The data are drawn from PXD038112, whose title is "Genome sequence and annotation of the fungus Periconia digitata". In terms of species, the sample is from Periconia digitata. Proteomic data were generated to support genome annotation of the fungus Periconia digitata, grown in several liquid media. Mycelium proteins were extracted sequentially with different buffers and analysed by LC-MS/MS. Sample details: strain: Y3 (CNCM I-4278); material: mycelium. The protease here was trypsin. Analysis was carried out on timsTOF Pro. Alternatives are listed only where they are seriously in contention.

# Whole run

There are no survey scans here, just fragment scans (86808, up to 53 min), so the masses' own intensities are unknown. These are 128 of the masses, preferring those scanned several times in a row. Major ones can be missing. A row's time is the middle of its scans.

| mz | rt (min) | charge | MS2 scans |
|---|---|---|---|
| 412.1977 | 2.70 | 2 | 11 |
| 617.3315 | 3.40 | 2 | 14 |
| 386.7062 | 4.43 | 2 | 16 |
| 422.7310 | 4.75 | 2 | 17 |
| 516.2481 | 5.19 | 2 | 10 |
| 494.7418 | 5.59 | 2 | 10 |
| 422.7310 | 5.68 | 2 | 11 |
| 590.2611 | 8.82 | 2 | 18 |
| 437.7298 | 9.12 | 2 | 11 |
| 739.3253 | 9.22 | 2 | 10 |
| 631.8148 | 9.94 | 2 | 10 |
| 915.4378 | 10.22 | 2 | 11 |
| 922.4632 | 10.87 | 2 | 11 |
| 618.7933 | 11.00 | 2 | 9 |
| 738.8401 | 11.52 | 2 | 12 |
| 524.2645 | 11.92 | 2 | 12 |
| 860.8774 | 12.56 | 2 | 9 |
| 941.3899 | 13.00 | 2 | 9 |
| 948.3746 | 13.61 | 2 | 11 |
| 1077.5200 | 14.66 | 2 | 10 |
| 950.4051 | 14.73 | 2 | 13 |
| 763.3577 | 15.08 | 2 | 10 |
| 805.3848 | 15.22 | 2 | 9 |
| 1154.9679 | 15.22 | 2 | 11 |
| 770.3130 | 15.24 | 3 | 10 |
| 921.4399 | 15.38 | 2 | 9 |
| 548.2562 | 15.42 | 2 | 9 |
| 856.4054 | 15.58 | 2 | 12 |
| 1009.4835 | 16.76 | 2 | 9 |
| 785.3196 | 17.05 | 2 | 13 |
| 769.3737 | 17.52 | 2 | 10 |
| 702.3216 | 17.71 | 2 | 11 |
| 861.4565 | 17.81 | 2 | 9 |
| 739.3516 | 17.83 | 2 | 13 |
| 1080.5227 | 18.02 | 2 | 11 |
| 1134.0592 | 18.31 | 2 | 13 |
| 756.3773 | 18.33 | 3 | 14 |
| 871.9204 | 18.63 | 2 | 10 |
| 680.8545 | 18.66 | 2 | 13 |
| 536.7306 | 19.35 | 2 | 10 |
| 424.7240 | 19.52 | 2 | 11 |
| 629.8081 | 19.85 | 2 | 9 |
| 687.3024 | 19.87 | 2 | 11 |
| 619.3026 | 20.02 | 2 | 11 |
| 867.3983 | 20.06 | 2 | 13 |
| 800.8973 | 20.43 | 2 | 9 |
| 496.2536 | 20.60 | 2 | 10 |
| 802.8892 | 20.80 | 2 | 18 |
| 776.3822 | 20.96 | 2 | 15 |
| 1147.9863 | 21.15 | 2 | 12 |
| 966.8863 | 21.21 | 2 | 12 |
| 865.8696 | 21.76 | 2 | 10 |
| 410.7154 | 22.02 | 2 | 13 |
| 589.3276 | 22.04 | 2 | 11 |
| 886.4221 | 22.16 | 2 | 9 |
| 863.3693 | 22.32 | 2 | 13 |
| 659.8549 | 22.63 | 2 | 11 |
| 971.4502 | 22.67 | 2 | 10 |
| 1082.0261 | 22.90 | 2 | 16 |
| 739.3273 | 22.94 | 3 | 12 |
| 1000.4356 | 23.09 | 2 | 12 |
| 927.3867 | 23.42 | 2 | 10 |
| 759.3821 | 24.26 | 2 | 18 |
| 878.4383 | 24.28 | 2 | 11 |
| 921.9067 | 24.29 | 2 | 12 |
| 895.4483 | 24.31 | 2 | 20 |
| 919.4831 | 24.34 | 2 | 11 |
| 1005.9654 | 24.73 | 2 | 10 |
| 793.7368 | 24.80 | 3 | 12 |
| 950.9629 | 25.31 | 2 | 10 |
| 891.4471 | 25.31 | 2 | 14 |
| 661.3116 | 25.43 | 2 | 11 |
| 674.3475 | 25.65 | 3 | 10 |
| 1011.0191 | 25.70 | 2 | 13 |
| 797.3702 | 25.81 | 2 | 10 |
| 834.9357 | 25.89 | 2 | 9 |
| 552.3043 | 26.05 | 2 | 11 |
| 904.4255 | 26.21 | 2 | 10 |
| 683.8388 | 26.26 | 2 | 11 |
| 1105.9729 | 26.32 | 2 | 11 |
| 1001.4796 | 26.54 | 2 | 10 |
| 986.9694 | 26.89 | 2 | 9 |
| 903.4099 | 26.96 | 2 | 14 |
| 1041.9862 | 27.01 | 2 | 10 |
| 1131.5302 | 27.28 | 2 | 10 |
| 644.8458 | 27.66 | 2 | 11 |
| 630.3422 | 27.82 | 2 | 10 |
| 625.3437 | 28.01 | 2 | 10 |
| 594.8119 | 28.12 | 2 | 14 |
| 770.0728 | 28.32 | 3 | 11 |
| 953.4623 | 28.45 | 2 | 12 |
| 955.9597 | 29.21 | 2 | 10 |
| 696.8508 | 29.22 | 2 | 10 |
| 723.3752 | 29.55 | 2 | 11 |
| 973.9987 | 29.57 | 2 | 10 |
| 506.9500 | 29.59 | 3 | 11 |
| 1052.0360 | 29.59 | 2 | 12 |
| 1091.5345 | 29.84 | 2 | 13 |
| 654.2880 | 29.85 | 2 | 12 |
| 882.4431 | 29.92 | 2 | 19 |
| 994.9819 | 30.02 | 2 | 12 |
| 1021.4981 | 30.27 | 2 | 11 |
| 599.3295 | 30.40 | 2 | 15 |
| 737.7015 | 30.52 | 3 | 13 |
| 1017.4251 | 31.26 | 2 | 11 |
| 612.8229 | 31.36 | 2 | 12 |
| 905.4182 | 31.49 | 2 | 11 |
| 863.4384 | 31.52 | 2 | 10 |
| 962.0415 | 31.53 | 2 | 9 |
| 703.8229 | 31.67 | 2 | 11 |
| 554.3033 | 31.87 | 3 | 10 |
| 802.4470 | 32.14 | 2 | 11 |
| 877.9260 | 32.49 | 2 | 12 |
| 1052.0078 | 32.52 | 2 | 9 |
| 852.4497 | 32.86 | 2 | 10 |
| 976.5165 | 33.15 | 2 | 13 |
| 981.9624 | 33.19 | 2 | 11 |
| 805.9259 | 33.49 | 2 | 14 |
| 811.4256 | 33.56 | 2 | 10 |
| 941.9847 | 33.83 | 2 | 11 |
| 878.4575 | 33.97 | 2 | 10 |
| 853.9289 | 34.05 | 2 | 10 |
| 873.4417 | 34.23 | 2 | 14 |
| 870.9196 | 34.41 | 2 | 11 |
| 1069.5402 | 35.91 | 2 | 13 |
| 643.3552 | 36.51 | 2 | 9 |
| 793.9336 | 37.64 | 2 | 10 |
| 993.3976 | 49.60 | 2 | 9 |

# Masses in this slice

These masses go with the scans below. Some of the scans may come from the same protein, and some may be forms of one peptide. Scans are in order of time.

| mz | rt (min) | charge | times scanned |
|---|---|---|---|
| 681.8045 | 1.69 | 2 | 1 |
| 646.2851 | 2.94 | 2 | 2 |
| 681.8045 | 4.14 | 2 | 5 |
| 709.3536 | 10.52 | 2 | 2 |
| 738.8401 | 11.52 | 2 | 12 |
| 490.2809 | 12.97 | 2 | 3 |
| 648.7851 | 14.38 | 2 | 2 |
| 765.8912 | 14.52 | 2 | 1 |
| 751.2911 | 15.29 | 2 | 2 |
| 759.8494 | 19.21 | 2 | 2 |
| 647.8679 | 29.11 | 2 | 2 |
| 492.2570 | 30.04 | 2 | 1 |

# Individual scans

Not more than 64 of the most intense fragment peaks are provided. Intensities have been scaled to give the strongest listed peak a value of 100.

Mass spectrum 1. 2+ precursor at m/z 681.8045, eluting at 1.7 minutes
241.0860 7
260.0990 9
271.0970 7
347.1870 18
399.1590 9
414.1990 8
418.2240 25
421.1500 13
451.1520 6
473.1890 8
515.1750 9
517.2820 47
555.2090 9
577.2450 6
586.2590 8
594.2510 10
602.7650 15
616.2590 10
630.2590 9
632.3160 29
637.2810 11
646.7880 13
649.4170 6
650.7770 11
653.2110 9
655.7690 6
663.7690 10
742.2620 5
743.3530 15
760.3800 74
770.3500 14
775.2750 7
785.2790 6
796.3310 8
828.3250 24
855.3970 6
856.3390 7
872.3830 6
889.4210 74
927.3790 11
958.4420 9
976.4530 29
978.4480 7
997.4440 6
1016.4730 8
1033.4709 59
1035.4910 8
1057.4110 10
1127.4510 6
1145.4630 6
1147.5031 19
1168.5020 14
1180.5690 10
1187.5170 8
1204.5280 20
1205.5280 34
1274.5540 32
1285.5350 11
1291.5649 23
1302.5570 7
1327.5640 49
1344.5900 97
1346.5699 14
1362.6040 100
Best hit: ASGNGSEQDVAEAK
Match probability: 0.99
Alternative assignments: none found
Source protein: ATP synthase subunit delta, mitochondrial (PDIGIT_LOCUS7522, A0A9W4XVF5)
Fragment matches: 347.1870 is y3 | 418.2240 is y4 | 632.3160 is y6 | 760.3800 is y7 | 889.4210 is y8 | 976.4530 is y9 | 1033.4709 is y10 | 1147.5031 is y11 | 1204.5280 is y12 | 602.7650 is y12(2+) | 1291.5649 is y13 | 1145.4630 is b12 | 743.3530 is y7-17 | 872.3830 is y8-17 | 958.4420 is y9-18 | 1187.5170 is y12-17 | 594.2510 is y12-17(2+) | 1274.5540 is y13-17 | 637.2810 is y13-18(2+) | 828.3250 is b9-18 | 927.3790 is b10-18 | 1127.4510 is b12-18 | 1362.6040 is prec

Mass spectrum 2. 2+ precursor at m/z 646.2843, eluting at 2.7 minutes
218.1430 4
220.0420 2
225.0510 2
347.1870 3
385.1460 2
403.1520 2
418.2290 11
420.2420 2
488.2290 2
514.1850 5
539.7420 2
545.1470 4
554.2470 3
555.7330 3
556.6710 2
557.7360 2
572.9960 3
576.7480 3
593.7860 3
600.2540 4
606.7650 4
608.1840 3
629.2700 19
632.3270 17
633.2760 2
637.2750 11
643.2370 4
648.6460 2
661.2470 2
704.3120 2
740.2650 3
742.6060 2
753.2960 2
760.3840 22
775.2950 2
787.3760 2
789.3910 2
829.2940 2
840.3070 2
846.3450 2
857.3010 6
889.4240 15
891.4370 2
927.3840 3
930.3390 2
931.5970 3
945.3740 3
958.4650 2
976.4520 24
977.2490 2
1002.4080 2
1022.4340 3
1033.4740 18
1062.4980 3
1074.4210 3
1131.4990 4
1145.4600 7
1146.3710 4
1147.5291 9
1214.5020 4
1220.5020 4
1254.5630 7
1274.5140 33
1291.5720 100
Relative to scan 1, this peptide measures about 71.04 Da lighter. The peaks in common include scan 1's y3, y4, y6, y7, y8, y9 and y10. Shifted by that mass: that scan's b12 to 1074.4210 (b11 here).
Best hit: SGNGSEQDVAEAK
Match probability: 0.99
Alternative assignments: none found
Source protein: ATP synthase subunit delta, mitochondrial (PDIGIT_LOCUS7522, A0A9W4XVF5)
Fragment matches: 347.1870 is y3 | 418.2290 is y4 | 632.3270 is y6 | 760.3840 is y7 | 889.4240 is y8 | 976.4520 is y9 | 1033.4740 is y10 | 1147.5291 is y11 | 403.1520 is b5 | 775.2950 is b8 | 945.3740 is b10 | 1074.4210 is b11 | 1145.4600 is b12 | 958.4650 is y9-18 | 385.1460 is b5-18 | 514.1850 is b6-18 | 643.2370 is b7-17 | 927.3840 is b10-18 | 637.2750 is prec-18(2+) | 1291.5720 is prec

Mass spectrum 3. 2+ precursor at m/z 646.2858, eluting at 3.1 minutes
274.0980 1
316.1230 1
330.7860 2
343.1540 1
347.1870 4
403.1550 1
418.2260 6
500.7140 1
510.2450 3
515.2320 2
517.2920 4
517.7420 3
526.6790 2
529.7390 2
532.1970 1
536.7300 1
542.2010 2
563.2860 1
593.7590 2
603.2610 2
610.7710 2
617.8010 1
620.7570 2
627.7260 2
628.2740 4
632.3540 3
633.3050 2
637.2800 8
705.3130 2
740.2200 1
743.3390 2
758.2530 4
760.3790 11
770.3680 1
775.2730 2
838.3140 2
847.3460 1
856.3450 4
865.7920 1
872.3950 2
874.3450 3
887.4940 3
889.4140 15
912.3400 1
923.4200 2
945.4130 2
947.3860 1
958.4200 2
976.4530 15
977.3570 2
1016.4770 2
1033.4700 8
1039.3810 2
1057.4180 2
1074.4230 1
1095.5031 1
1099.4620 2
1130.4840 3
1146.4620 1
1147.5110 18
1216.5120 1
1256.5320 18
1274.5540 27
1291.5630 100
Same precursor as scan 2 and at about the same time. Recurring here: scan 2's b11, y3, y4, y7, y8, y9, y10 and y11.
Best hit: SGNGSEQDVAEAK
Match probability: 0.99
Alternative assignments: none found
Source protein: ATP synthase subunit delta, mitochondrial (PDIGIT_LOCUS7522, A0A9W4XVF5)
Fragment matches: 347.1870 is y3 | 418.2260 is y4 | 517.2920 is y5 | 760.3790 is y7 | 889.4140 is y8 | 976.4530 is y9 | 1033.4700 is y10 | 1147.5110 is y11 | 316.1230 is b4 | 403.1550 is b5 | 532.1970 is b6 | 775.2730 is b8 | 874.3450 is b9 | 1074.4230 is b11 | 743.3390 is y7-17 | 872.3950 is y8-17 | 958.4200 is y9-18 | 1130.4840 is y11-17 | 593.7590 is y12-18(2+) | 758.2530 is b8-17 | 856.3450 is b9-18 | 1057.4180 is b11-17 | 637.2800 is prec-18(2+) | 1291.5630 is prec

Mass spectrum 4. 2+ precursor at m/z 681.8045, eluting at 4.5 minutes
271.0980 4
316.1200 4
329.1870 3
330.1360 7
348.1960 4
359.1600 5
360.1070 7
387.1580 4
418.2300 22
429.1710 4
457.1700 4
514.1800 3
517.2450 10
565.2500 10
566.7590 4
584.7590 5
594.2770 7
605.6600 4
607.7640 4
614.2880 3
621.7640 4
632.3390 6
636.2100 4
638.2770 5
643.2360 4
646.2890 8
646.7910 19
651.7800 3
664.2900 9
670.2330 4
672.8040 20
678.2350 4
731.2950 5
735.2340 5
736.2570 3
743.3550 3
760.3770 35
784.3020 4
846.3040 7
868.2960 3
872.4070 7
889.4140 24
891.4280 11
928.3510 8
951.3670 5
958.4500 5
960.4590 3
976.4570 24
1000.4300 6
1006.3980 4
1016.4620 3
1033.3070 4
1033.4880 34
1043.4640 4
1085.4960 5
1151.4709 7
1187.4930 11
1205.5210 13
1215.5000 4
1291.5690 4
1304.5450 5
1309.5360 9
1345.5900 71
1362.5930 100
Same precursor as scan 1, but 3 min later. Recurring here: that scan's y4, y7, y8, y9, y10 and y13.
Best hit: ASGNGSEQDVAEAK
Match probability: 0.99
Alternative assignments: none found
Source protein: ATP synthase subunit delta, mitochondrial (PDIGIT_LOCUS7522, A0A9W4XVF5)
Fragment matches: 418.2300 is y4 | 760.3770 is y7 | 889.4140 is y8 | 976.4570 is y9 | 1033.4880 is y10 | 517.2450 is y10(2+) | 1291.5690 is y13 | 646.2890 is y13(2+) | 330.1360 is b4 | 387.1580 is b5 | 731.2950 is b8 | 329.1870 is y3-18 | 743.3550 is y7-17 | 872.4070 is y8-17 | 958.4500 is y9-18 | 1016.4620 is y10-17 | 565.2500 is y11-18(2+) | 457.1700 is b6-17 | 928.3510 is b10-17 | 672.8040 is prec-18(2+)

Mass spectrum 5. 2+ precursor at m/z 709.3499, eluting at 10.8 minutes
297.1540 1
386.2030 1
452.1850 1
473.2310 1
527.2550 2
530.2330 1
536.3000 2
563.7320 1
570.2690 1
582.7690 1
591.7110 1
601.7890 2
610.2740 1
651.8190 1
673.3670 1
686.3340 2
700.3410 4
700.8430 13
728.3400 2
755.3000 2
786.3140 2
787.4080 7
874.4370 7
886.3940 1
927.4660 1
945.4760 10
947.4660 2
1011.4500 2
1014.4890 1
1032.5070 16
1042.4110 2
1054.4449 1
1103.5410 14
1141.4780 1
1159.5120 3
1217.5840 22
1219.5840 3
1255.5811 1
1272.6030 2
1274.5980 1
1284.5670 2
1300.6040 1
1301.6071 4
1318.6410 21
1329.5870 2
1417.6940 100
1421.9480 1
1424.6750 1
Best hit: VTNASASNHEFLK
Match probability: 0.99
Alternative assignments: none found
Source protein: Enoyl reductase (ER) domain-containing protein (PDIGIT_LOCUS5992, A0A9W4XI97)
Fragment matches: 536.3000 is y4 | 673.3670 is y5 | 787.4080 is y6 | 874.4370 is y7 | 945.4760 is y8 | 1032.5070 is y9 | 1103.5410 is y10 | 1217.5840 is y11 | 1318.6410 is y12 | 386.2030 is b4 | 473.2310 is b5 | 1011.4500 is b10 | 927.4660 is y8-18 | 1014.4890 is y9-18 | 1300.6040 is y12-18 | 1301.6071 is y12-17 | 297.1540 is b3-18 | 1141.4780 is b11-17 | 700.3410 is prec-18(2+) | 700.8430 is prec-17(2+) | 1417.6940 is prec

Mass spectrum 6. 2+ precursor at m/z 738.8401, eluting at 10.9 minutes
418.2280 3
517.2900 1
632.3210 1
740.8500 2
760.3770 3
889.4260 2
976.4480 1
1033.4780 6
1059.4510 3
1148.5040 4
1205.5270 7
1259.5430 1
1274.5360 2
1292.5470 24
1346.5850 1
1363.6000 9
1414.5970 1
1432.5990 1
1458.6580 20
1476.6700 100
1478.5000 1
Relative to scan 1, the neutral mass is about 114.07 Da heavier. The peaks in common include scan 1's y4, y6, y7, y8, y9 and y10. Moved by the same mass: scan 1's b12 to 1259.5430 (b13 here).
Best hit: IASGN[Deamidated]GSEQDVAEAK
Match probability: 0.99
Alternative assignments: none found
Source protein: ATP synthase subunit delta, mitochondrial (PDIGIT_LOCUS7522, A0A9W4XVF5)
Fragment matches: 418.2280 is y4 | 517.2900 is y5 | 632.3210 is y6 | 760.3770 is y7 | 889.4260 is y8 | 976.4480 is y9 | 1033.4780 is y10 | 1148.5040 is y11 | 1205.5270 is y12 | 1292.5470 is y13 | 1363.6000 is y14 | 1059.4510 is b11 | 1259.5430 is b13 | 1274.5360 is y13-18 | 1346.5850 is y14-17 | 1476.6700 is prec

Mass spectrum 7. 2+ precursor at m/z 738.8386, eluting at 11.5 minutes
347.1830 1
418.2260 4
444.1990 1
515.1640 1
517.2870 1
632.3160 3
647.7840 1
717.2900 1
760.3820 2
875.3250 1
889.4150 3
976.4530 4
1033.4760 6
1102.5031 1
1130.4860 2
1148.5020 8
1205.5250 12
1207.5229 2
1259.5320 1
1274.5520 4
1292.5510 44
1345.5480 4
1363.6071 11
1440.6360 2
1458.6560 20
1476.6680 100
The same precursor as scan 6. Shared peaks include scan 6's y7, y8, y9, y10, y11, y12, y13 and y14.
Best hit: IASGN[Deamidated]GSEQDVAEAK
Match probability: 0.99
Alternative assignments: none found
Source protein: ATP synthase subunit delta, mitochondrial (PDIGIT_LOCUS7522, A0A9W4XVF5)
Fragment matches: 418.2260 is y4 | 517.2870 is y5 | 632.3160 is y6 | 760.3820 is y7 | 889.4150 is y8 | 976.4530 is y9 | 1033.4760 is y10 | 1148.5020 is y11 | 1205.5250 is y12 | 1292.5510 is y13 | 1363.6071 is y14 | 444.1990 is b5 | 717.2900 is b8 | 1130.4860 is b12 | 1259.5320 is b13 | 1274.5520 is y13-18 | 1476.6680 is prec

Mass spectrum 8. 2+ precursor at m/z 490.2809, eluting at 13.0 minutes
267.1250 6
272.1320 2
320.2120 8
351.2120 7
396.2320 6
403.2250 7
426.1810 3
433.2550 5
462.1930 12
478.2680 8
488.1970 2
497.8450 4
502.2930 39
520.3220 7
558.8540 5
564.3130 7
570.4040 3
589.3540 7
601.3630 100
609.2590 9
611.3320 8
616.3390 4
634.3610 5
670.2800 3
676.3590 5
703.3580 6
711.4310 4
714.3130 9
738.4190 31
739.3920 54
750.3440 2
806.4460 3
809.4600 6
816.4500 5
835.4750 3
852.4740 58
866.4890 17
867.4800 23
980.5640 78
Best hit: LGAHVVLDR
Match probability: 0.99
Alternative assignments: none found
Source protein: Enoyl reductase (ER) domain-containing protein (PDIGIT_LOCUS5992, A0A9W4XI97)
Fragment matches: 403.2250 is y3 | 502.2930 is y4 | 601.3630 is y5 | 738.4190 is y6 | 809.4600 is y7 | 866.4890 is y8 | 478.2680 is b5 | 272.1320 is y2-18 | 396.2320 is y7-18(2+)

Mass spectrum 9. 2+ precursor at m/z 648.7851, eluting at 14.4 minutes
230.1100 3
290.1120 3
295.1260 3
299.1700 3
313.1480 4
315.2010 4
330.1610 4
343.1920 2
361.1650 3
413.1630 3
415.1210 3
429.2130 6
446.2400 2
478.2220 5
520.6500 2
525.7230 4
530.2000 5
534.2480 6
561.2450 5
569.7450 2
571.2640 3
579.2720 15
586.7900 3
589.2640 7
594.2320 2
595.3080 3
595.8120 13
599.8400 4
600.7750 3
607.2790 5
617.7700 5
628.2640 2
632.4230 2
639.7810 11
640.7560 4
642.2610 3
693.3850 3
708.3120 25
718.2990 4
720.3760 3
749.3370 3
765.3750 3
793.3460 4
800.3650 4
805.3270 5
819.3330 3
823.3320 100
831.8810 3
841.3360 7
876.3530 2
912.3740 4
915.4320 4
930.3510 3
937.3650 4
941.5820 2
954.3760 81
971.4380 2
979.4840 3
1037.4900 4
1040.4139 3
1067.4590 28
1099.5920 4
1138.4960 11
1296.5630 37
Best hit: GTALMDETESSR
Match probability: 0.99
Alternative assignments: none found
Source protein: Mitochondrial distribution and morphology protein 12 (MDM12, A0A9W4UNY7)
Fragment matches: 478.2220 is y4 | 579.2720 is y5 | 708.3120 is y6 | 823.3320 is y7 | 954.3760 is y8 | 1067.4590 is y9 | 534.2480 is y9(2+) | 1138.4960 is y10 | 569.7450 is y10(2+) | 230.1100 is b3 | 343.1920 is b4 | 589.2640 is b6 | 718.2990 is b7 | 819.3330 is b8 | 805.3270 is y7-18 | 937.3650 is y8-17 | 525.7230 is y9-17(2+) | 561.2450 is y10-17(2+) | 571.2640 is b6-18 | 315.2010 is a4 | 639.7810 is prec-18(2+) | 1296.5630 is prec

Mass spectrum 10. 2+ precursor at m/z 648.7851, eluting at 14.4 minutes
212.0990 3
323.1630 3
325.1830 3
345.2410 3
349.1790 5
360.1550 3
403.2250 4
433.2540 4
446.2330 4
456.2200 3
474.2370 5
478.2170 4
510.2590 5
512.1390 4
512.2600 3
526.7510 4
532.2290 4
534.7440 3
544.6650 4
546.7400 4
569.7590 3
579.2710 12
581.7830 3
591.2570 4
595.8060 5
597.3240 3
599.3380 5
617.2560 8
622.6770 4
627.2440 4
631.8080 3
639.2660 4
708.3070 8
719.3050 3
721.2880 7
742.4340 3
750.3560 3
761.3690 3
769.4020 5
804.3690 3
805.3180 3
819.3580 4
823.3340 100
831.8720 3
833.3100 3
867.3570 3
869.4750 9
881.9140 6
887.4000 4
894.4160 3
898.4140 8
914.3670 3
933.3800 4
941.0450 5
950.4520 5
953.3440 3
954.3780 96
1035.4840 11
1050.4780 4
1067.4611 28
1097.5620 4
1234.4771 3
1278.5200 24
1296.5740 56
The same precursor as scan 9 and at about the same time. The peaks in common include scan 9's y4, y5, y6, y7, y8, y9 and y10(2+).
Best hit: GTALMDETESSR
Match probability: 0.99
Alternative assignments: none found
Source protein: Mitochondrial distribution and morphology protein 12 (MDM12, A0A9W4UNY7)
Fragment matches: 349.1790 is y3 | 478.2170 is y4 | 579.2710 is y5 | 708.3070 is y6 | 823.3340 is y7 | 954.3780 is y8 | 1067.4611 is y9 | 569.7590 is y10(2+) | 474.2370 is b5 | 819.3580 is b8 | 805.3180 is y7-18 | 212.0990 is b3-18 | 325.1830 is b4-18 | 456.2200 is b5-18 | 1296.5740 is prec | 360.1550 is internal-LMD

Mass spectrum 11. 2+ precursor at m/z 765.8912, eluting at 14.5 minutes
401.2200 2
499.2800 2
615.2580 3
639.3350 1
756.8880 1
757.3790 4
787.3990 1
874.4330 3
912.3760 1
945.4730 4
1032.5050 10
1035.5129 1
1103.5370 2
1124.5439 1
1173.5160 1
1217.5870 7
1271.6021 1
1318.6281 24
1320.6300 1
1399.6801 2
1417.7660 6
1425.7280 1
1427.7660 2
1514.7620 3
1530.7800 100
Compared with scan 5, this peptide measures about 113.08 Da heavier. The peaks in common include that scan's y6, y7, y8, y9, y10, y11 and y12. Moved by the same mass: that scan's b4 to 499.2800 (b5 here), b10 to 1124.5439 (b11 here).
Best hit: IVTNASASNHEFLK
Match probability: 0.99
Alternative assignments: none found
Source protein: Enoyl reductase (ER) domain-containing protein (PDIGIT_LOCUS5992, A0A9W4XI97)
Fragment matches: 787.3990 is y6 | 874.4330 is y7 | 945.4730 is y8 | 1032.5050 is y9 | 1103.5370 is y10 | 1217.5870 is y11 | 1318.6281 is y12 | 499.2800 is b5 | 1124.5439 is b11 | 1271.6021 is b12 | 1399.6801 is y13-18 | 639.3350 is b7-18 | 756.8880 is prec-18(2+) | 757.3790 is prec-17(2+) | 1530.7800 is prec

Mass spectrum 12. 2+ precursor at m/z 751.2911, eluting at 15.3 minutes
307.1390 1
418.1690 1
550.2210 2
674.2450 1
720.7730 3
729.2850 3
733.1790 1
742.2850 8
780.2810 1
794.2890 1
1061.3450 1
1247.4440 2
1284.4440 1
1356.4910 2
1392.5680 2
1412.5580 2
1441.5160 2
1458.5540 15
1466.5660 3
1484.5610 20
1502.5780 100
Best hit: not identified

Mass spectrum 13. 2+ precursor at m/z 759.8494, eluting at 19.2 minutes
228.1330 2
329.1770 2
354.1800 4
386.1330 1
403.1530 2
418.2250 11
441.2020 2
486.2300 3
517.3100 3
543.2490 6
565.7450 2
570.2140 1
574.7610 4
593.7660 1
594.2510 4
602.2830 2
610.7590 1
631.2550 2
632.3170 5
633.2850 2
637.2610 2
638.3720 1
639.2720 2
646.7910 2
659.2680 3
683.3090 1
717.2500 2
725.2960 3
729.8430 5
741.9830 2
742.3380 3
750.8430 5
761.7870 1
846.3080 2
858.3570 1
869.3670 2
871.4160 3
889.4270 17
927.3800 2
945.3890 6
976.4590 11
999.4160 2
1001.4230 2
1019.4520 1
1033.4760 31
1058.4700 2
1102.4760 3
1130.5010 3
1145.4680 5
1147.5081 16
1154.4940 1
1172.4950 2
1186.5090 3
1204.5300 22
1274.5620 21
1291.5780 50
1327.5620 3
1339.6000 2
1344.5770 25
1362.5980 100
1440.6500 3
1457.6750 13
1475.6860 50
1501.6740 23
Against scan 6, this peptide measures about 42.02 Da heavier. Recurring here: scan 6's y4, y6, y8, y9 and y10.
Best hit: [Carbamyl]-IASGNGSEQDVAEAK
Match probability: 0.85
Alternative assignments: none found
Source protein: ATP synthase subunit delta, mitochondrial (PDIGIT_LOCUS7522, A0A9W4XVF5)
Fragment matches: 418.2250 is y4 | 632.3170 is y6 | 889.4270 is y8 | 976.4590 is y9 | 1033.4760 is y10 | 1147.5081 is y11 | 1204.5300 is y12 | 1291.5780 is y13 | 1362.5980 is y14 | 228.1330 is b2 | 486.2300 is b5 | 543.2490 is b6 | 1172.4950 is b12 | 329.1770 is y3-18 | 871.4160 is y8-18 | 1130.5010 is y11-17 | 565.7450 is y11-17(2+) | 1186.5090 is y12-18 | 593.7660 is y12-18(2+) | 594.2510 is y12-17(2+) | 1274.5620 is y13-17 | 1344.5770 is y14-18 | 354.1800 is b4-18 | 869.3670 is b9-18 | 1154.4940 is b12-18 | 750.8430 is prec-18(2+)

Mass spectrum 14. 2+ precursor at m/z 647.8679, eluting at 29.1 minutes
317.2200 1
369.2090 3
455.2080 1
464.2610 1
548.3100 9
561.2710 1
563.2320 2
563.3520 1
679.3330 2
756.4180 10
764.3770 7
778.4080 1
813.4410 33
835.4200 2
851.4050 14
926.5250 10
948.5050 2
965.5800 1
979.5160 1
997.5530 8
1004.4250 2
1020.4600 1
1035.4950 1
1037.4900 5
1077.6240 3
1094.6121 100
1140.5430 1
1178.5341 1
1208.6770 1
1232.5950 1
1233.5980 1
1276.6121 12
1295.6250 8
Best hit: SLPAIGPNEVGIK
Match probability: 0.99
Alternative assignments: none found
Source protein: Enoyl reductase (ER) domain-containing protein (PDIGIT_LOCUS5992, A0A9W4XI97)
Fragment matches: 317.2200 is y3 | 756.4180 is y7 | 813.4410 is y8 | 926.5250 is y9 | 997.5530 is y10 | 1094.6121 is y11 | 369.2090 is b4

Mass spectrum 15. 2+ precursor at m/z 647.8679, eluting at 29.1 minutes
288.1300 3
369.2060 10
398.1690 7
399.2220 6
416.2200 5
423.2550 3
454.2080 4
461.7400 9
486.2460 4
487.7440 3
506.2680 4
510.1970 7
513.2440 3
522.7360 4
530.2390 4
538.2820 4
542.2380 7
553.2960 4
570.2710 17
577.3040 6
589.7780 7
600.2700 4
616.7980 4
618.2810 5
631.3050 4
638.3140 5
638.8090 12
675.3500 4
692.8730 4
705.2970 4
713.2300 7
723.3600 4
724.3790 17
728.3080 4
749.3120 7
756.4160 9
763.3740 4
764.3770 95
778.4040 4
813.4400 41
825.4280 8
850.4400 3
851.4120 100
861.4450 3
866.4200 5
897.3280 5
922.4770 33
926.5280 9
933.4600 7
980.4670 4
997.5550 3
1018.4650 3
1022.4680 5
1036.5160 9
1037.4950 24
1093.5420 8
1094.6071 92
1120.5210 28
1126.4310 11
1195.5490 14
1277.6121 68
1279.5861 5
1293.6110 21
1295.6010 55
The same precursor as scan 14 and at about the same time. The peaks in common include that scan's b4, y7, y8, y9, y10 and y11.
Best hit: SLPAIGPNEVGIK
Match probability: 0.90
Alternative assignments: none found
Source protein: Enoyl reductase (ER) domain-containing protein (PDIGIT_LOCUS5992, A0A9W4XI97)
Fragment matches: 756.4160 is y7 | 813.4400 is y8 | 926.5280 is y9 | 997.5550 is y10 | 1094.6071 is y11 | 369.2060 is b4 | 861.4450 is b9-18

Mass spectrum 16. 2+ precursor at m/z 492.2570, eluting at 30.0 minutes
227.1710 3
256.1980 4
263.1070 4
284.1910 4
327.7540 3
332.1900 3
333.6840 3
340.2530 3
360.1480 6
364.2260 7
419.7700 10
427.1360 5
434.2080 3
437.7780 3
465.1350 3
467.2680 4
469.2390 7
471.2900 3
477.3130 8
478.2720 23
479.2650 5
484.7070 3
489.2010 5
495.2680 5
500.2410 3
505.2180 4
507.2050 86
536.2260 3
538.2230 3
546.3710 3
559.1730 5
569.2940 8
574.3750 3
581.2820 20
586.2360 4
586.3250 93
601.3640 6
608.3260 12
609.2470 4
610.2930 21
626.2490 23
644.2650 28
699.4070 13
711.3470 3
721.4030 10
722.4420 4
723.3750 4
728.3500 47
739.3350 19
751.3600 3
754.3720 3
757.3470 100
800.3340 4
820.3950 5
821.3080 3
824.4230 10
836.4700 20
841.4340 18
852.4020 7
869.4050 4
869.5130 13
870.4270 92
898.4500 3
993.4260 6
Best hit: LIIHPFDE
Match probability: 0.99
Alternative assignments: none found
Source protein: Enoyl reductase (ER) domain-containing protein (PDIGIT_LOCUS5992, A0A9W4XI97)
Fragment matches: 507.2050 is y4 | 644.2650 is y5 | 757.3470 is y6 | 870.4270 is y7 | 227.1710 is b2 | 340.2530 is b3 | 477.3130 is b4 | 574.3750 is b5 | 836.4700 is b7 | 489.2010 is y4-18 | 626.2490 is y5-18 | 739.3350 is y6-18 | 546.3710 is a5 | 495.2680 is internal-IHPF

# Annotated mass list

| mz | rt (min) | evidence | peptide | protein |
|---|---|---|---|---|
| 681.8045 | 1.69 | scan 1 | ASGNGSEQDVAEAK | ATP synthase subunit delta, mitochondrial (A0A9W4XVF5) |
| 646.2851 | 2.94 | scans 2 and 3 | SGNGSEQDVAEAK | ATP synthase subunit delta, mitochondrial (A0A9W4XVF5) |
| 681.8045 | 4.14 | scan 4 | ASGNGSEQDVAEAK | ATP synthase subunit delta, mitochondrial (A0A9W4XVF5) |
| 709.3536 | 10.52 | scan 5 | VTNASASNHEFLK | Enoyl reductase (ER) domain-containing protein (A0A9W4XI97) |
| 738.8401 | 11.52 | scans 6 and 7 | IASGN[Deamidated]GSEQDVAEAK | ATP synthase subunit delta, mitochondrial (A0A9W4XVF5) |
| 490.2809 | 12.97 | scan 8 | LGAHVVLDR | Enoyl reductase (ER) domain-containing protein (A0A9W4XI97) |
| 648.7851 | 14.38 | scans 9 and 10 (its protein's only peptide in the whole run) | GTALMDETESSR | MDM12 (rests on one peptide) |
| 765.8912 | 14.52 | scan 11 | IVTNASASNHEFLK | Enoyl reductase (ER) domain-containing protein (A0A9W4XI97) |
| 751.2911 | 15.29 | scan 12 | unlabelled | - |
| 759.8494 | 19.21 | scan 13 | [Carbamyl]-IASGNGSEQDVAEAK | ATP synthase subunit delta, mitochondrial (A0A9W4XVF5) |
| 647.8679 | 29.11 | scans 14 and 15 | SLPAIGPNEVGIK | Enoyl reductase (ER) domain-containing protein (A0A9W4XI97) |
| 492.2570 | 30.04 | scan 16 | LIIHPFDE | Enoyl reductase (ER) domain-containing protein (A0A9W4XI97) |

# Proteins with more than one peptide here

- Scans 1, 2, 3, 4, 6, 7 and 13: 3 peptides of ATP synthase subunit delta, mitochondrial (PDIGIT_LOCUS7522, A0A9W4XVF5). These scans cover residues 181-195 of its 209 residues.
- Scans 5, 8, 11, 14, 15 and 16: 5 peptides of Enoyl reductase (ER) domain-containing protein (PDIGIT_LOCUS5992, A0A9W4XI97). These scans cover residues 25-37, 189-202, 205-213 and 354-361 of its 361 residues.